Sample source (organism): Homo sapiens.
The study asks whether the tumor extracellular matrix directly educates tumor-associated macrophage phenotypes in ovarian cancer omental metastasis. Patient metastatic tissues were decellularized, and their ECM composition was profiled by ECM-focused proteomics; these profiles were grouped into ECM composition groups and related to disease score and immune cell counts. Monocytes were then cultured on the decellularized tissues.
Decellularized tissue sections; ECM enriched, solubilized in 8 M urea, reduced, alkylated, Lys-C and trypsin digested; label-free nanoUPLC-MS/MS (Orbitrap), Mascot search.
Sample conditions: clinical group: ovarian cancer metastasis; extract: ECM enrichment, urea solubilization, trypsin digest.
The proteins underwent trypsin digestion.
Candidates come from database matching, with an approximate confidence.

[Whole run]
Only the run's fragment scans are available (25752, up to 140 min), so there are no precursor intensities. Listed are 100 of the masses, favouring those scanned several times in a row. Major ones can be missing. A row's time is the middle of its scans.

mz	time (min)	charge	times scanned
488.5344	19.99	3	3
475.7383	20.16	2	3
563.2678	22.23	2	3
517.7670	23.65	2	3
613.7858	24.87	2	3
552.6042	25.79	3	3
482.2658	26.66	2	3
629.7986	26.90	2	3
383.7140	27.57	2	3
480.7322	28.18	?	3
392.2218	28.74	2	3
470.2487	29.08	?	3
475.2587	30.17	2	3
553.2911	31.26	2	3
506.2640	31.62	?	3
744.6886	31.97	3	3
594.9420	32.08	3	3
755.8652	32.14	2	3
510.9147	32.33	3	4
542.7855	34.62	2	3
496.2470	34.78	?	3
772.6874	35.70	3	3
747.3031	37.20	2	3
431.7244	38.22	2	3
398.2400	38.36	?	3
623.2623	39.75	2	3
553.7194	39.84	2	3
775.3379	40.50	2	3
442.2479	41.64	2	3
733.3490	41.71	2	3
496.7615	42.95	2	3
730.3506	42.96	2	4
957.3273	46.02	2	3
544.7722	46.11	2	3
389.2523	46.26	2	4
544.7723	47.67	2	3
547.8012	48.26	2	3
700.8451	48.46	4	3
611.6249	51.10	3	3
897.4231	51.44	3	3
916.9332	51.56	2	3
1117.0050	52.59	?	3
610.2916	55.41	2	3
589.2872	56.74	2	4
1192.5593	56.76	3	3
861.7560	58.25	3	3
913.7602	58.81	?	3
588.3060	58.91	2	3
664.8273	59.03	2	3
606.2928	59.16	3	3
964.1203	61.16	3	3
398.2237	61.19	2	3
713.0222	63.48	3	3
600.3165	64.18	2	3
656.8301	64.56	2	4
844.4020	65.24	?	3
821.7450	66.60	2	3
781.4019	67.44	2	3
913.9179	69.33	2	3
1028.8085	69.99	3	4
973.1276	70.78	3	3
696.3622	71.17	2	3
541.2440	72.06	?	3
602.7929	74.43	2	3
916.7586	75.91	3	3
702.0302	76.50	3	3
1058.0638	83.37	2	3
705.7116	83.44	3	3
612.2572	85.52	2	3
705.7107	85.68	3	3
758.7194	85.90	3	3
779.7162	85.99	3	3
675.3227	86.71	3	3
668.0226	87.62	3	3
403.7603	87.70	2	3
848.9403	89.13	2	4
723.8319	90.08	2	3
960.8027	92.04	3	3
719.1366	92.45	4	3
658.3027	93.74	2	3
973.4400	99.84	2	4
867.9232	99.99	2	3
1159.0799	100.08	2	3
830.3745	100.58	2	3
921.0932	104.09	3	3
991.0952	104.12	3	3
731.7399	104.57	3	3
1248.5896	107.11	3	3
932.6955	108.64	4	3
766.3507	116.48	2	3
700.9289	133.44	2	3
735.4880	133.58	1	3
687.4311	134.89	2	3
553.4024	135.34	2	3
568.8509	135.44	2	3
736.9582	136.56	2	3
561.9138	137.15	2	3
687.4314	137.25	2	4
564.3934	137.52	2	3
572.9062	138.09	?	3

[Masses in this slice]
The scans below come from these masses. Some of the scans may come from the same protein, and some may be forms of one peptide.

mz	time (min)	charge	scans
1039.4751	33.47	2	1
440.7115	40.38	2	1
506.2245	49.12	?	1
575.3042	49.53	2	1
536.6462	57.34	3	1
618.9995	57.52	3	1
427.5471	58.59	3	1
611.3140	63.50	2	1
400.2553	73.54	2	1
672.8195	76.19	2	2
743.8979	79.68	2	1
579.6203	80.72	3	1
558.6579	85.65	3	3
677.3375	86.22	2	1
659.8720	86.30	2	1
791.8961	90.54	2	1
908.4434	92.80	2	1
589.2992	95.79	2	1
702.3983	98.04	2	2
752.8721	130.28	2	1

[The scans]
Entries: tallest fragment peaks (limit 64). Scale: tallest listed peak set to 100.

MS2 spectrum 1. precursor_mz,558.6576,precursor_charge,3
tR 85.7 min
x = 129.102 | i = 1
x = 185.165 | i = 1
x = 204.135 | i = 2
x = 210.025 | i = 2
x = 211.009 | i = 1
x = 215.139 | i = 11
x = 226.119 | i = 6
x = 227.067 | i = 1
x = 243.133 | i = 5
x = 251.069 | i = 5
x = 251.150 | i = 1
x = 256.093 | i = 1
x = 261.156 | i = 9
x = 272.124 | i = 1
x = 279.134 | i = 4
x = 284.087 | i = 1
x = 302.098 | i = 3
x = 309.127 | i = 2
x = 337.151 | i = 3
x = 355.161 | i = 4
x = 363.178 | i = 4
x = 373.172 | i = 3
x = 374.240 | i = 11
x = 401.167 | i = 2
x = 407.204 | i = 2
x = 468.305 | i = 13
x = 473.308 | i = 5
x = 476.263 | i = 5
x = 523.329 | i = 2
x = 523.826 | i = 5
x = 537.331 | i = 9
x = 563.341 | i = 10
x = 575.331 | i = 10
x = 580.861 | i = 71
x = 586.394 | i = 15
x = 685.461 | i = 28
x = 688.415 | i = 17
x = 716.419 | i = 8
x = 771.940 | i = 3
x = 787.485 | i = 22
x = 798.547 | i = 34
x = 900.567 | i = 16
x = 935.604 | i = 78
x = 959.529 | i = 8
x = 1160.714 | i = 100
Peak identities:
y2 +GK 204.135
y3 +G 261.156
y4 +L 374.240
y5 +V 473.308
y6 +L 586.394
y7 +V 685.461
y8 +L 798.547
y9 +H 935.604
y9^2 468.305
y11 +PQ 1160.714
y11^2 580.861
y14^2 +DGV 716.419
b2 +IE 243.133
y1-H2O 129.102
y10-NH3^2 523.826
y15-H2O^2 771.940
a2 215.139
internal PQ 226.119
internal HL 251.150
internal DGV 272.124
internal EDG-H2O 284.087
internal EDG 302.098
internal PQH 363.178
internal EDGV 401.167
internal PQHL 476.263
internal PQHLV 575.331
internal PQHLVL 688.415
Leading candidate: IEDGVPQHLVLVLGGK
Estimated confidence: 99%
Source protein: Collagen alpha-3(VI) chain (COL6A3, P12111)

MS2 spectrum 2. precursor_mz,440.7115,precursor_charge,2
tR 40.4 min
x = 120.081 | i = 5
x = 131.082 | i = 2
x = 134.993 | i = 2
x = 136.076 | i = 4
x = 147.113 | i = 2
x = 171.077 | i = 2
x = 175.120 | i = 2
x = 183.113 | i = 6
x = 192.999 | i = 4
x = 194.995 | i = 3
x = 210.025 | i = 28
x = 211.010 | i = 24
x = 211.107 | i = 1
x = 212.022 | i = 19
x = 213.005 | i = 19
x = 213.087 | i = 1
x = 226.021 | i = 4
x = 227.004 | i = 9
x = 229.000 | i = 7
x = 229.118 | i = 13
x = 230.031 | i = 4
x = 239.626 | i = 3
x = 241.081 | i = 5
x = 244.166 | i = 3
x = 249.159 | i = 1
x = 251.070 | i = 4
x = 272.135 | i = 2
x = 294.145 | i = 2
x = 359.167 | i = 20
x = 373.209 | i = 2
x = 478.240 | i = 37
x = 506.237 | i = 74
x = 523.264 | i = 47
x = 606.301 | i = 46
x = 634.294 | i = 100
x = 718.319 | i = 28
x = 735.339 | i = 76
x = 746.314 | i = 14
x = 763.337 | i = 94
Peak identities:
b2 +RD 272.135
b3 +S 359.167
b4 +F 506.237
b5 +Q 634.294
b6 +E 763.337
y2-H2O 229.118
b6-NH3 746.314
a4 478.240
a5 606.301
a6 735.339
imm. F 120.081
Leading candidate: RDSFQEV
Estimated confidence: 95%
Source protein: Collagen alpha-3(VI) chain (COL6A3, P12111)

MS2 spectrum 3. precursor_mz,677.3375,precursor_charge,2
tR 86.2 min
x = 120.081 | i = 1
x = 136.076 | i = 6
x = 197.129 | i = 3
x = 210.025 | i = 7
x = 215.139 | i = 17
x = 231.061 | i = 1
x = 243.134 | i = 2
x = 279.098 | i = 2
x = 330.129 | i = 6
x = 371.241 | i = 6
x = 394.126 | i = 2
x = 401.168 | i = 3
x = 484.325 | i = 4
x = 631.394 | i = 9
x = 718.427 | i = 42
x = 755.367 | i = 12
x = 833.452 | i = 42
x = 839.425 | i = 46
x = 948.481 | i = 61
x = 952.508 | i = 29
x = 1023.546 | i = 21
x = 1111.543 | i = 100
Peak identities:
y2 +PV 215.139
y3 +R 371.241
y4 +I 484.325
y5 +F 631.394
y6 +S 718.427
y7 +D 833.452
y8 +D 948.481
y9 +Y 1111.543
b2 +EI 243.134
y2-H2O 197.129
internal DD 231.061
internal YD 279.098
internal YDD 394.126
imm. F 120.081
imm. Y 136.076
Leading candidate: EIYDDSFIRPV
Estimated confidence: 99%
Source protein: UDP-glucose:glycoprotein glucosyltransferase 1 (UGGT1, Q9NYU2)

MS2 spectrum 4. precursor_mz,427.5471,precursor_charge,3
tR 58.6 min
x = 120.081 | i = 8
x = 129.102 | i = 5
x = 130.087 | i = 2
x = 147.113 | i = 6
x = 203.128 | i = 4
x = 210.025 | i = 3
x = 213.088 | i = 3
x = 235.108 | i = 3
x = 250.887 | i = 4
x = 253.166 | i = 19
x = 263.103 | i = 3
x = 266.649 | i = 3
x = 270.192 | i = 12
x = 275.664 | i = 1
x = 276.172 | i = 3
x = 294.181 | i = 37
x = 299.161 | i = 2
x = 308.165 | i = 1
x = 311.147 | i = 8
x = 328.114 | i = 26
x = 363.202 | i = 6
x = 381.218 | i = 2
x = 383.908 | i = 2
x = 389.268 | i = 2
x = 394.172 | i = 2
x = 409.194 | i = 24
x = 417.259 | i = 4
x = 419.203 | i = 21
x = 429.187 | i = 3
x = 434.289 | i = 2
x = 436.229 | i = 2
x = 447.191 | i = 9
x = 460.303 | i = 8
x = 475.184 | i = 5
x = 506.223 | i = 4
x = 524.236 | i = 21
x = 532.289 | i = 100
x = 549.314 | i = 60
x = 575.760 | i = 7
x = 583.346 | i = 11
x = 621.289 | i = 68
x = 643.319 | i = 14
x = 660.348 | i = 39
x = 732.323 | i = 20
Peak identities:
y1 +K 147.113
y2 +F 294.181
y4 +DD 524.236
y5 +P 621.289
y5^2 311.147
y8^2 +FDQ 506.223
b2 +LR 270.192
b3 +F 417.259
b4 +D 532.289
b4^2 266.649
b5 +Q 660.348
y1-H2O 129.102
y1-NH3 130.087
y2-H2O 276.172
y6-NH3 732.323
y9-NH3^2 575.760
b2-NH3 253.166
b5-NH3 643.319
a3 389.268
internal PD 213.088
internal FD-CO 235.108
internal FD 263.103
internal PDD 328.114
internal RFD 419.203
internal PDDF 475.184
imm. F 120.081
Leading candidate: LRFDQPDDFK
Estimated confidence: 99%
Source protein: Basement membrane-specific heparan sulfate proteoglycan core protein (HSPG2, P98160)

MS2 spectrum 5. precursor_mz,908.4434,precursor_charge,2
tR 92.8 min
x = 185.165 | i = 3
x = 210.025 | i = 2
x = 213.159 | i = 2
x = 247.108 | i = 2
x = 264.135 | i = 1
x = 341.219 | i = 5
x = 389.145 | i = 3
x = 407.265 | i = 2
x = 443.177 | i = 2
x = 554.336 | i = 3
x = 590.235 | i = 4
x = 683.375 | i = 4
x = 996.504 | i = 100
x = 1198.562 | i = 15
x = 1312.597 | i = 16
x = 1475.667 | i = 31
Peak identities:
y3 +FLK 407.265
y4 +F 554.336
y5 +E 683.375
y8 +PTD 996.504
y10 +SD 1198.562
y11 +N 1312.597
y12 +Y 1475.667
b2 +LV 213.159
b3 +Q 341.219
a2 185.165
internal PTDE 443.177
Leading candidate: LVQYNSDPTDEFFLK
Estimated confidence: 99%
Source protein: Collagen alpha-3(VI) chain (COL6A3, P12111)

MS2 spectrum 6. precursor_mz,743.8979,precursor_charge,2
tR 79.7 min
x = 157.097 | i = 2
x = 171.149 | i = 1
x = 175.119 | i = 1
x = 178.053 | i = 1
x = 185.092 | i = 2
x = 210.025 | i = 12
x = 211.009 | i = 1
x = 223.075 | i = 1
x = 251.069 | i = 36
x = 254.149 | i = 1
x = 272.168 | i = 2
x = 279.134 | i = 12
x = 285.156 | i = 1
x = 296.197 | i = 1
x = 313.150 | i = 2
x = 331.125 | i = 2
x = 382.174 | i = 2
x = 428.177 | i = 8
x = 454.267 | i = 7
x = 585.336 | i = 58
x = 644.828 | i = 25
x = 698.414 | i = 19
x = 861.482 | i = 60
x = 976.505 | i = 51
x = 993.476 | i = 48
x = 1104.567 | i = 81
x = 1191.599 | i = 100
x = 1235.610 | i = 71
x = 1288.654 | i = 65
Peak identities:
y1 +R 175.119
y5 585.336
y6 +I 698.414
y7 +Y 861.482
y8 +D 976.505
y10 +GA 1104.567
y11 +S 1191.599
y12 +P 1288.654
y12^2 644.828
b3 +VVP 296.197
a2 171.149
internal PS-CO 157.097
internal PS 185.092
internal PSGA 313.150
internal SGAD 331.125
internal PSGAD 428.177
Leading candidate: VVPSGADYIPALER
Estimated confidence: 99%
Source protein: Collagen alpha-6(VI) chain (COL6A6, A6NMZ7)

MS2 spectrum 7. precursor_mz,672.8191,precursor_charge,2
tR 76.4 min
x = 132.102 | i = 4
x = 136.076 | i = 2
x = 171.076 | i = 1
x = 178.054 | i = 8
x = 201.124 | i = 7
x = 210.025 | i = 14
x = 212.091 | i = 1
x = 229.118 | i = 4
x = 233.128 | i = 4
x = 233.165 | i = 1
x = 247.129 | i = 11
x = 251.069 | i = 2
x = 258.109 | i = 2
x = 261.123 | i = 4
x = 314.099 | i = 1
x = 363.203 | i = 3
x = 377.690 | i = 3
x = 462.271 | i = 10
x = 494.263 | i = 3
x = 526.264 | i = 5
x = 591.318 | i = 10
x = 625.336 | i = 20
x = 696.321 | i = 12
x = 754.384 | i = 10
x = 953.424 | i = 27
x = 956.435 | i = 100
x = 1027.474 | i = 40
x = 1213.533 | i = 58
Peak identities:
y1 +I 132.102
y2 +D 247.129
b2 +YP 261.123
b5 +PPA 526.264
b6 +V 625.336
b7 +E 754.384
b9 +SD 956.435
b10 +A 1027.474
b12 +AD 1213.533
y2-H2O 229.118
a2 233.128
internal DAA 258.109
internal PPPA 363.203
internal PPPAV 462.271
internal PPAVE 494.263
internal PPPAVE 591.318
imm. Y 136.076
Leading candidate: YPPPAVESDAADI
Estimated confidence: 95%
Runners-up: PYPPAVESDAADI - 5%
The order of two neighbouring residues is in doubt.
Source protein: Collagen alpha-3(VI) chain (COL6A3, P12111)

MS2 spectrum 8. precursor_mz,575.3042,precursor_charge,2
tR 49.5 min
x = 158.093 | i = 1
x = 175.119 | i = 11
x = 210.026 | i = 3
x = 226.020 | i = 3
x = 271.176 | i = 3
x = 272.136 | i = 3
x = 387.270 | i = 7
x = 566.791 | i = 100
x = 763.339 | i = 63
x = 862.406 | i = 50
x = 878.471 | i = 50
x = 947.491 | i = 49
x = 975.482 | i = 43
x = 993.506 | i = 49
Peak identities:
y1 +R 175.119
y3 +VL 387.270
y7 878.471
y8 +D 993.506
b2 +RD 272.136
b6 763.339
b7 +V 862.406
b8 +L 975.482
y1-NH3 158.093
y2-NH3 271.176
a8 947.491
prec-NH3^2 566.791
Leading candidate: RDSFQEVLR
Estimated confidence: 99%
Source protein: Collagen alpha-3(VI) chain (COL6A3, P12111)

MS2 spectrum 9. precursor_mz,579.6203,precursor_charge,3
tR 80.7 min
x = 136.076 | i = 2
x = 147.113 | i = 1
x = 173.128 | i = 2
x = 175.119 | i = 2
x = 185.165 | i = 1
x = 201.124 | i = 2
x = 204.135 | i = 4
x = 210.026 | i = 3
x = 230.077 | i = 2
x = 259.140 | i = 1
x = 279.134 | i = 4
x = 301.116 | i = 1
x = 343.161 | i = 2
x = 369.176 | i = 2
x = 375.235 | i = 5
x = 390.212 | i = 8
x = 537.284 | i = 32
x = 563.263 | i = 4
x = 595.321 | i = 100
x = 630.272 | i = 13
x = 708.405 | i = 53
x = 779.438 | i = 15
Peak identities:
y1 +R 175.119
y3 +VT 375.235
y5 +GY 595.321
y6 +L 708.405
y7 +A 779.438
b3 +IND 343.161
b6 +ATD 630.272
y2-NH3 259.140
internal VT-CO 173.128
internal VT 201.124
internal ND 230.077
internal NDA 301.116
imm. Y 136.076
Leading candidate: INDATDVNDALGYVTR
Estimated confidence: 90%
Source protein: Collagen alpha-1(VI) chain (COL6A1, P12109)

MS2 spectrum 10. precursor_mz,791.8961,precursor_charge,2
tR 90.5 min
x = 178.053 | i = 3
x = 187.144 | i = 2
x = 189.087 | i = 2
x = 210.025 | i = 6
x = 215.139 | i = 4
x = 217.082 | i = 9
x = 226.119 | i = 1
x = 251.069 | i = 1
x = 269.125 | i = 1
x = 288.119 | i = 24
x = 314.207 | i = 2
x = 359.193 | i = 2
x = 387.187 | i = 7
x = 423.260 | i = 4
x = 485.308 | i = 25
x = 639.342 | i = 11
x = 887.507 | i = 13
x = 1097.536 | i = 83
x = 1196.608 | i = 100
Peak identities:
y3 +YLK 423.260
y9 1097.536
y10 +V 1196.608
b2 +SE 217.082
b3 +A 288.119
b4 +V 387.187
a2 189.087
a4 359.193
internal TL-CO 187.144
internal TL 215.139
Leading candidate: SEAVVDTLESEYLK
Estimated confidence: 90%
Source protein: Basement membrane-specific heparan sulfate proteoglycan core protein (HSPG2, P98160)

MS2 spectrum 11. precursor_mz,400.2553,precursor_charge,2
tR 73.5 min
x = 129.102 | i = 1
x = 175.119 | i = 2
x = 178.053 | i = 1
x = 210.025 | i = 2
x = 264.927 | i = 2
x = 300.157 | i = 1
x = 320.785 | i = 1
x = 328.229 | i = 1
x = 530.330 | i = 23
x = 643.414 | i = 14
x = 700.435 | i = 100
Peak identities:
y1 +R 175.119
y4 +ELL 530.330
y5 +L 643.414
y6 +G 700.435
a2 129.102
internal GLE 300.157
Leading candidate: VGLELLR
Estimated confidence: 99%
Source protein: Stabilin-1 (STAB1, Q9NY15)

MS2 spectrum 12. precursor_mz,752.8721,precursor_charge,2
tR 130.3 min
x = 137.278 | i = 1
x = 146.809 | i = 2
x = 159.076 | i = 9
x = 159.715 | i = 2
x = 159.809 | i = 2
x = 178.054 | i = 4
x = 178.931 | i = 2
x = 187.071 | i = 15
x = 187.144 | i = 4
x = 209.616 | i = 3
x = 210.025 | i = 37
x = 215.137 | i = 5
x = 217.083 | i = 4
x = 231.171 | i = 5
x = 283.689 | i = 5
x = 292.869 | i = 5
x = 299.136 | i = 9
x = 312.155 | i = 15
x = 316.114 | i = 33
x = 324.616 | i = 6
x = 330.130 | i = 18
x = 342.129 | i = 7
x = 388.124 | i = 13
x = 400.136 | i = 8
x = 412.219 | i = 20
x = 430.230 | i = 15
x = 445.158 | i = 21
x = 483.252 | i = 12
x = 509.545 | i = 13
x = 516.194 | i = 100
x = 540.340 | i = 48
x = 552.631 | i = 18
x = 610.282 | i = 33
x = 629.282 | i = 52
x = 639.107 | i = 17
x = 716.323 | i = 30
Peak identities:
y2 +IV 231.171
b2 +DA 187.071
b3 +E 316.114
b4 +E 445.158
b5 +A 516.194
b6 +I 629.282
a2 159.076
internal DT 217.083
internal AEE 330.130
internal ISQT 430.230
Leading candidate: DAEEAISQTIDTIV
Estimated confidence: 99%
Source protein: Collagen alpha-1(VI) chain (COL6A1, P12109)

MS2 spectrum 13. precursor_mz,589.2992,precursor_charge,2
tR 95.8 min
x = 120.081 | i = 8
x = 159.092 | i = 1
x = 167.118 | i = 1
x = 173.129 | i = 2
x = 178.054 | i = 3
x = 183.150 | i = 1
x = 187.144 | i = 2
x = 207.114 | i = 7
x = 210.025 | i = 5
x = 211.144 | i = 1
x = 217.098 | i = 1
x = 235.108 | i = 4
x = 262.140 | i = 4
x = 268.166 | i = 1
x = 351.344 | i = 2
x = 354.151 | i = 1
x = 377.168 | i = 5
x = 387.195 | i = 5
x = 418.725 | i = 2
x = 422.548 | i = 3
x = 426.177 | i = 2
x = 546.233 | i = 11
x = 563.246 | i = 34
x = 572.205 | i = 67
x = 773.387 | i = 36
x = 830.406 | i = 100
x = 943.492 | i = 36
Peak identities:
y2 +DK 262.140
y3 +D 377.168
y4 +W 563.246
y6 +PI 773.387
y6^2 387.195
y7 +G 830.406
y8 +L 943.492
b2 +FS 235.108
b2-H2O 217.098
a2 207.114
internal PI-CO 183.150
internal PI 211.144
internal LGP 268.166
imm. F 120.081
imm. W 159.092
Leading candidate: FSLGPIWDDK
Estimated confidence: 99%
Source protein: Collagen alpha-6(VI) chain (COL6A6, A6NMZ7)

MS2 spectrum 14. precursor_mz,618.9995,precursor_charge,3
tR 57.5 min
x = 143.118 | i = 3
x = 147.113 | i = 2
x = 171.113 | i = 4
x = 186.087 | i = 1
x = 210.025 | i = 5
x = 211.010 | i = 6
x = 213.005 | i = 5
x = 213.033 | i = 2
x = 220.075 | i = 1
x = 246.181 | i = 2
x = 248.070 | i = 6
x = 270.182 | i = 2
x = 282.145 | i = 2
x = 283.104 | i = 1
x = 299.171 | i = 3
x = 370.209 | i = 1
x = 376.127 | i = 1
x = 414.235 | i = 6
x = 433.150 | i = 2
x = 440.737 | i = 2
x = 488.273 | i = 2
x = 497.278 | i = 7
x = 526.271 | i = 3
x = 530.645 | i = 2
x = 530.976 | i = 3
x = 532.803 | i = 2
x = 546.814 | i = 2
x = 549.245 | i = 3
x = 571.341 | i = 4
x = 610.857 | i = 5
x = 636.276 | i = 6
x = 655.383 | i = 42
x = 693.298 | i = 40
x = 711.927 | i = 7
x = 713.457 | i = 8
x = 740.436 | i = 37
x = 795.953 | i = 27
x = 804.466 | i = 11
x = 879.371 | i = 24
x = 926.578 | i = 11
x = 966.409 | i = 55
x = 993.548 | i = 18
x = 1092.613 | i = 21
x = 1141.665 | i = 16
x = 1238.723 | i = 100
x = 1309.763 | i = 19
Peak identities:
y1 +K 147.113
y2 +V 246.181
y7 713.457
y9 +GR 926.578
y11 +SQ 1141.665
y11^2 571.341
y12 +P 1238.723
y13 +A 1309.763
y13^2 655.383
y14^2 +L 711.927
y15^2 +G 740.436
y16^2 +Q 804.466
b2 +SC(+57.02) 248.070
b3 +Q 376.127
b4 +G 433.150
y12-H2O^2 610.857
y16-NH3^2 795.953
a2 220.075
internal GL-CO 143.118
internal GL 171.113
internal QG 186.087
internal QGL 299.171
internal QGLA 370.209
internal PSQGR 526.271
Leading candidate: SC(+57.02)QGLAPSQGRPGLSLVK
Estimated confidence: 99%
Source protein: Collagen alpha-1(VI) chain (COL6A1, P12109)

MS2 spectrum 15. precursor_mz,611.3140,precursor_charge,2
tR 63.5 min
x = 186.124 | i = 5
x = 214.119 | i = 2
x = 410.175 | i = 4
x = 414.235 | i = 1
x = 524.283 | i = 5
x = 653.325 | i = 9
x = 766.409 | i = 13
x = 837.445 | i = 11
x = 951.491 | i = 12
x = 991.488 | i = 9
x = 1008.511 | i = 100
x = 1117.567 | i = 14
Peak identities:
y4 524.283
y5 +E 653.325
y6 +L 766.409
y7 +A 837.445
y8 +N 951.491
y9 +G 1008.511
b2 +NV 214.119
y9-NH3 991.488
a2 186.124
Leading candidate: NVGNALEYVSR
Estimated confidence: 99%
Source protein: Collagen alpha-3(VI) chain (COL6A3, P12111)

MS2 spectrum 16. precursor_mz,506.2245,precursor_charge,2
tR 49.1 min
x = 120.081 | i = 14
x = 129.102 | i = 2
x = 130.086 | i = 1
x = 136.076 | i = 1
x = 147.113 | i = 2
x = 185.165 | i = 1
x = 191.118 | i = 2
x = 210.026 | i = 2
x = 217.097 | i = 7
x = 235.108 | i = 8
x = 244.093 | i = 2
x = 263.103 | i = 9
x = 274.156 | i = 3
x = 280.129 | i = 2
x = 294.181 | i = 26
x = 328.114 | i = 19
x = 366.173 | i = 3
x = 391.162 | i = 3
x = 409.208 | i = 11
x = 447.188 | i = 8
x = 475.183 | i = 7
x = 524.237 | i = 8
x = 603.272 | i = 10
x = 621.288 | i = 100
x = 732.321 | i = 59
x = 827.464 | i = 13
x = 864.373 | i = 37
Against scan 4, this peptide measures about 269.19 Da lighter. The peaks in common include that scan's y1, y2, y4 and y5. Moved by the same mass: that scan's b4 to 263.103 (b2 here), b5 to 391.162 (b3 here).
Peak identities:
y1 +K 147.113
y2 +F 294.181
y3 +D 409.208
y4 +D 524.237
y5 +P 621.288
y7 +DQ 864.373
b2 +FD 263.103
b3 +Q 391.162
y1-H2O 129.102
y1-NH3 130.086
y5-H2O 603.272
y6-NH3 732.321
y6-H2O^2 366.173
a2 235.108
internal DQ 244.093
internal PDD 328.114
internal PDDF 475.183
imm. F 120.081
Leading candidate: FDQPDDFK
Estimated confidence: 99%
Source protein: Basement membrane-specific heparan sulfate proteoglycan core protein (HSPG2, P98160)

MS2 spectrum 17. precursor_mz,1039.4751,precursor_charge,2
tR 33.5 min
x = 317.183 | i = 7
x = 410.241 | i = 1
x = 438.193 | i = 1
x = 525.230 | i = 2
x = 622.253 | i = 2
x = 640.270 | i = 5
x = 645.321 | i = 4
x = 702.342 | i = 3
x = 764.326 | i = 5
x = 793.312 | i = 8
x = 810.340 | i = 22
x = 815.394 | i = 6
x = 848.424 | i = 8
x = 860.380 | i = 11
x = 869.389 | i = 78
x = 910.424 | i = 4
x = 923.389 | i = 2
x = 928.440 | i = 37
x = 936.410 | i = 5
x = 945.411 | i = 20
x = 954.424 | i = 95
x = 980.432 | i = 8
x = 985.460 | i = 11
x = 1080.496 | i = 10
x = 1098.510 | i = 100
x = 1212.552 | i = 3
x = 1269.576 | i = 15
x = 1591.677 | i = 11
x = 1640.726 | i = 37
Peak identities:
y3 +P(+15.99)GK 317.183
y7 645.321
y8 +G 702.342
y9 +P(+15.99) 815.394
y10 +P(+15.99) 928.440
y11 +G 985.460
y12 +P(+15.99) 1098.510
y13 +N 1212.552
y14 +G 1269.576
y18 1640.726
y19^2 +P 869.389
y21^2 +P(+15.99)G 954.424
y10-H2O 910.424
y12-H2O 1080.496
y19-H2O^2 860.380
y21-H2O^2 945.411
internal P(+15.99)GPP(+15.99)GS 525.230
Leading candidate: GLP(+15.99)GPP(+15.99)GSNGNP(+15.99)GP(+15.99)P(+15.99)GPSGSP(+15.99)GK
Estimated confidence: 70%
Source protein: Collagen alpha-1(III) chain (COL3A1, P02461), if the peptide is right

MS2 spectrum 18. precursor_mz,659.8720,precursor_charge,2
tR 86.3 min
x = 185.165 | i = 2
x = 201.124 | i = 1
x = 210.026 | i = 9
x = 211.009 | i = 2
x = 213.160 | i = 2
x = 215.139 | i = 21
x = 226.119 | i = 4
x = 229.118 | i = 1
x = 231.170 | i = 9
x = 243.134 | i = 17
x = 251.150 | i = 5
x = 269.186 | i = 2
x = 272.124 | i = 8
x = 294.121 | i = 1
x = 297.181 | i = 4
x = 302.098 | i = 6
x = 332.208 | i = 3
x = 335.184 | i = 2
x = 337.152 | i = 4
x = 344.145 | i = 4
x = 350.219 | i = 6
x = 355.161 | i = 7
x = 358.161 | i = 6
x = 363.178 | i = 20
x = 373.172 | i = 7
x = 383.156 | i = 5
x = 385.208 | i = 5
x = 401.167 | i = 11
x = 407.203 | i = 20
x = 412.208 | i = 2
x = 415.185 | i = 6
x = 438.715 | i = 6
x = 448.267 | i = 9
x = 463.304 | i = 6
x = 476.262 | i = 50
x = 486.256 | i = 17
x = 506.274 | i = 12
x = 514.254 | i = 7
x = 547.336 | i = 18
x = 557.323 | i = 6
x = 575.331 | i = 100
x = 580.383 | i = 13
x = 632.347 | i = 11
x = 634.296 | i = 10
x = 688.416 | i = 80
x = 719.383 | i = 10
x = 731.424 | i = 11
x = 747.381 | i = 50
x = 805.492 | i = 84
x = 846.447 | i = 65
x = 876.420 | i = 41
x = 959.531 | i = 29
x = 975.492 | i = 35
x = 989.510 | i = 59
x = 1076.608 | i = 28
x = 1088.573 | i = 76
Relative to scan 1, the neutral mass is about 355.22 Da lighter. Recurring here: that scan's b2. Shifted by that mass: that scan's y6 to 231.170 (y2 here), y9 to 580.383 (y5 here), y11 to 805.492 (y7 here).
Peak identities:
y2 +LV 231.170
y5 +HLV 580.383
y7 +PQ 805.492
y10 +DGV 1076.608
b2 +IE 243.134
b3 +D 358.161
b4 +G 415.185
b5 +V 514.254
b8 +PQH 876.420
b8^2 438.715
b9 +L 989.510
b10 +V 1088.573
y2-H2O 213.160
b9-H2O^2 486.256
a2 215.139
internal DGV 272.124
internal EDG 302.098
internal HLV 350.219
internal PQH 363.178
internal EDGV 401.167
internal HLVL 463.304
internal PQHL 476.262
internal PQHLV 575.331
internal PQHLVL 688.416
Leading candidate: IEDGVPQHLVLV
Estimated confidence: 99%
Source protein: Collagen alpha-3(VI) chain (COL6A3, P12111)

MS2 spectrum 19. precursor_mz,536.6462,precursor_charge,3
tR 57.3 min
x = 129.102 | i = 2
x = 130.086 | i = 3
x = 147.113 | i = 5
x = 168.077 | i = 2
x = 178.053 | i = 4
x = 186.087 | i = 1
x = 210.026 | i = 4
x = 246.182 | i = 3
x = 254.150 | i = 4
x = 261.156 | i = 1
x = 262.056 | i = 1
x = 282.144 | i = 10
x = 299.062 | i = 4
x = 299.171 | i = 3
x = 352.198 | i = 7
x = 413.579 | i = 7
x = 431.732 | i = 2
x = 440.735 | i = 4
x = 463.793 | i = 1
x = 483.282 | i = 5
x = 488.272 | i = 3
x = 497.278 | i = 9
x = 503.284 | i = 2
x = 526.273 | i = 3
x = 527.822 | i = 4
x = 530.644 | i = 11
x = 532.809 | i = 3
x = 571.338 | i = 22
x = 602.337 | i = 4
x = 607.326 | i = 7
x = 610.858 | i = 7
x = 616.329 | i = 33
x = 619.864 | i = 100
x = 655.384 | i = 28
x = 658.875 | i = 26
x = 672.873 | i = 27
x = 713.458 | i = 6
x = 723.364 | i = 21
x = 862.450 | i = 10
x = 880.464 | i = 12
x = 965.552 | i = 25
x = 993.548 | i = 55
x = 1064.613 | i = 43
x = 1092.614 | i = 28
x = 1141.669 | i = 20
Against scan 14, this peptide measures about 247.06 Da lighter. The peaks in common include that scan's y1, y2, y7, y11, y11^2 and y13^2. Shifted by that mass: that scan's b4 to 186.087 (b2 here).
Peak identities:
y1 +K 147.113
y2 +V 246.182
y7 713.458
y9^2 +GR 463.793
y10^2 +Q 527.822
y11 +S 1141.669
y11^2 571.338
y12^2 +P 619.864
y13^2 +A 655.384
b2 +QG 186.087
b3 +L 299.171
y1-H2O 129.102
y1-NH3 130.086
y12-H2O^2 610.858
b2-H2O 168.077
b3-NH3 282.144
b4-H2O 352.198
b13-H2O^2 616.329
b14-H2O^2 672.873
prec-H2O^3 530.644
internal PSQGR 526.273
Leading candidate: QGLAPSQGRPGLSLVK
Estimated confidence: 99%
Source protein: Collagen alpha-1(VI) chain (COL6A1, P12109)

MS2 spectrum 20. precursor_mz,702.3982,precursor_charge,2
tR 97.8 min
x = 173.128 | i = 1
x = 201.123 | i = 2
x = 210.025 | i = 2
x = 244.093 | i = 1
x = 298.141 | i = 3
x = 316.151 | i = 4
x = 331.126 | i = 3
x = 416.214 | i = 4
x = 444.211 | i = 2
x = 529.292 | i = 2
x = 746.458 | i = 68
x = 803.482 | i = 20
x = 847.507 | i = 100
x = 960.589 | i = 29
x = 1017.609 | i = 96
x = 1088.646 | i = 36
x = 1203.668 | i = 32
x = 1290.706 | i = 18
Peak identities:
y6 746.458
y7 +T 847.507
y8 +I 960.589
y9 +G 1017.609
y10 +A 1088.646
y11 +D 1203.668
y12 +S 1290.706
b2 +LS 201.123
b3 +D 316.151
b5 +AG 444.211
b3-H2O 298.141
a2 173.128
a5 416.214
internal DAG 244.093
internal SDAG 331.126
Leading candidate: LSDAGITPLFLTR
Estimated confidence: 99%
Source protein: Collagen alpha-3(VI) chain (COL6A3, P12111)

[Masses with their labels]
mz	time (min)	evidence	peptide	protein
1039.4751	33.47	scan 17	GLP(+15.99)GPP(+15.99)GSNGNP(+15.99)GP(+15.99)P(+15.99)GPSGSP(+15.99)GK (uncertain)	COL3A1, if the peptide is right
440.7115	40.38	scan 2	RDSFQEV	COL6A3
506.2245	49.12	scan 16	FDQPDDFK	HSPG2
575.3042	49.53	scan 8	RDSFQEVLR	COL6A3
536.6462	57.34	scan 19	QGLAPSQGRPGLSLVK	COL6A1
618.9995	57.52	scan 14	SC(+57.02)QGLAPSQGRPGLSLVK	COL6A1
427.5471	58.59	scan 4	LRFDQPDDFK	HSPG2
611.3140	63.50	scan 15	NVGNALEYVSR	COL6A3
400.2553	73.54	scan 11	VGLELLR	STAB1
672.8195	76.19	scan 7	YPPPAVESDAADI	COL6A3
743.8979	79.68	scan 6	VVPSGADYIPALER	COL6A6
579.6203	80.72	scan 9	INDATDVNDALGYVTR	COL6A1
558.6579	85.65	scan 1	IEDGVPQHLVLVLGGK	COL6A3
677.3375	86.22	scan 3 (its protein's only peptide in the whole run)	EIYDDSFIRPV	UGGT1 (rests on one peptide)
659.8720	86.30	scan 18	IEDGVPQHLVLV	COL6A3
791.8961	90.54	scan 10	SEAVVDTLESEYLK	HSPG2
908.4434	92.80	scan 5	LVQYNSDPTDEFFLK	COL6A3
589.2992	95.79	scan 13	FSLGPIWDDK	COL6A6
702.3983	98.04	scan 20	LSDAGITPLFLTR	COL6A3
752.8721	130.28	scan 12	DAEEAISQTIDTIV	COL6A1

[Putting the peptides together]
- Scans 1, 2, 5, 7, 8, 15, 18 and 20: 8 peptides of Collagen alpha-3(VI) chain (COL6A3, P12111). These scans cover residues 1311-1321, 1425-1437, 1536-1551, 1652-1660, 1680-1694 and 2533-2545 of its 3177 residues.
- Scans 4, 10 and 16: 3 peptides of Basement membrane-specific heparan sulfate proteoglycan core protein (HSPG2, P98160). These scans cover residues 112-125 and 542-551 of its 4391 residues.
- Scans 6 and 13: 2 peptides of Collagen alpha-6(VI) chain (COL6A6, A6NMZ7). These scans cover residues 1922-1935 and 2118-2127 of its 2263 residues.
- Scans 9, 12, 14 and 19: 4 peptides of Collagen alpha-1(VI) chain (COL6A1, P12109). These scans cover residues 223-236, 773-790 and 910-925 of its 1028 residues.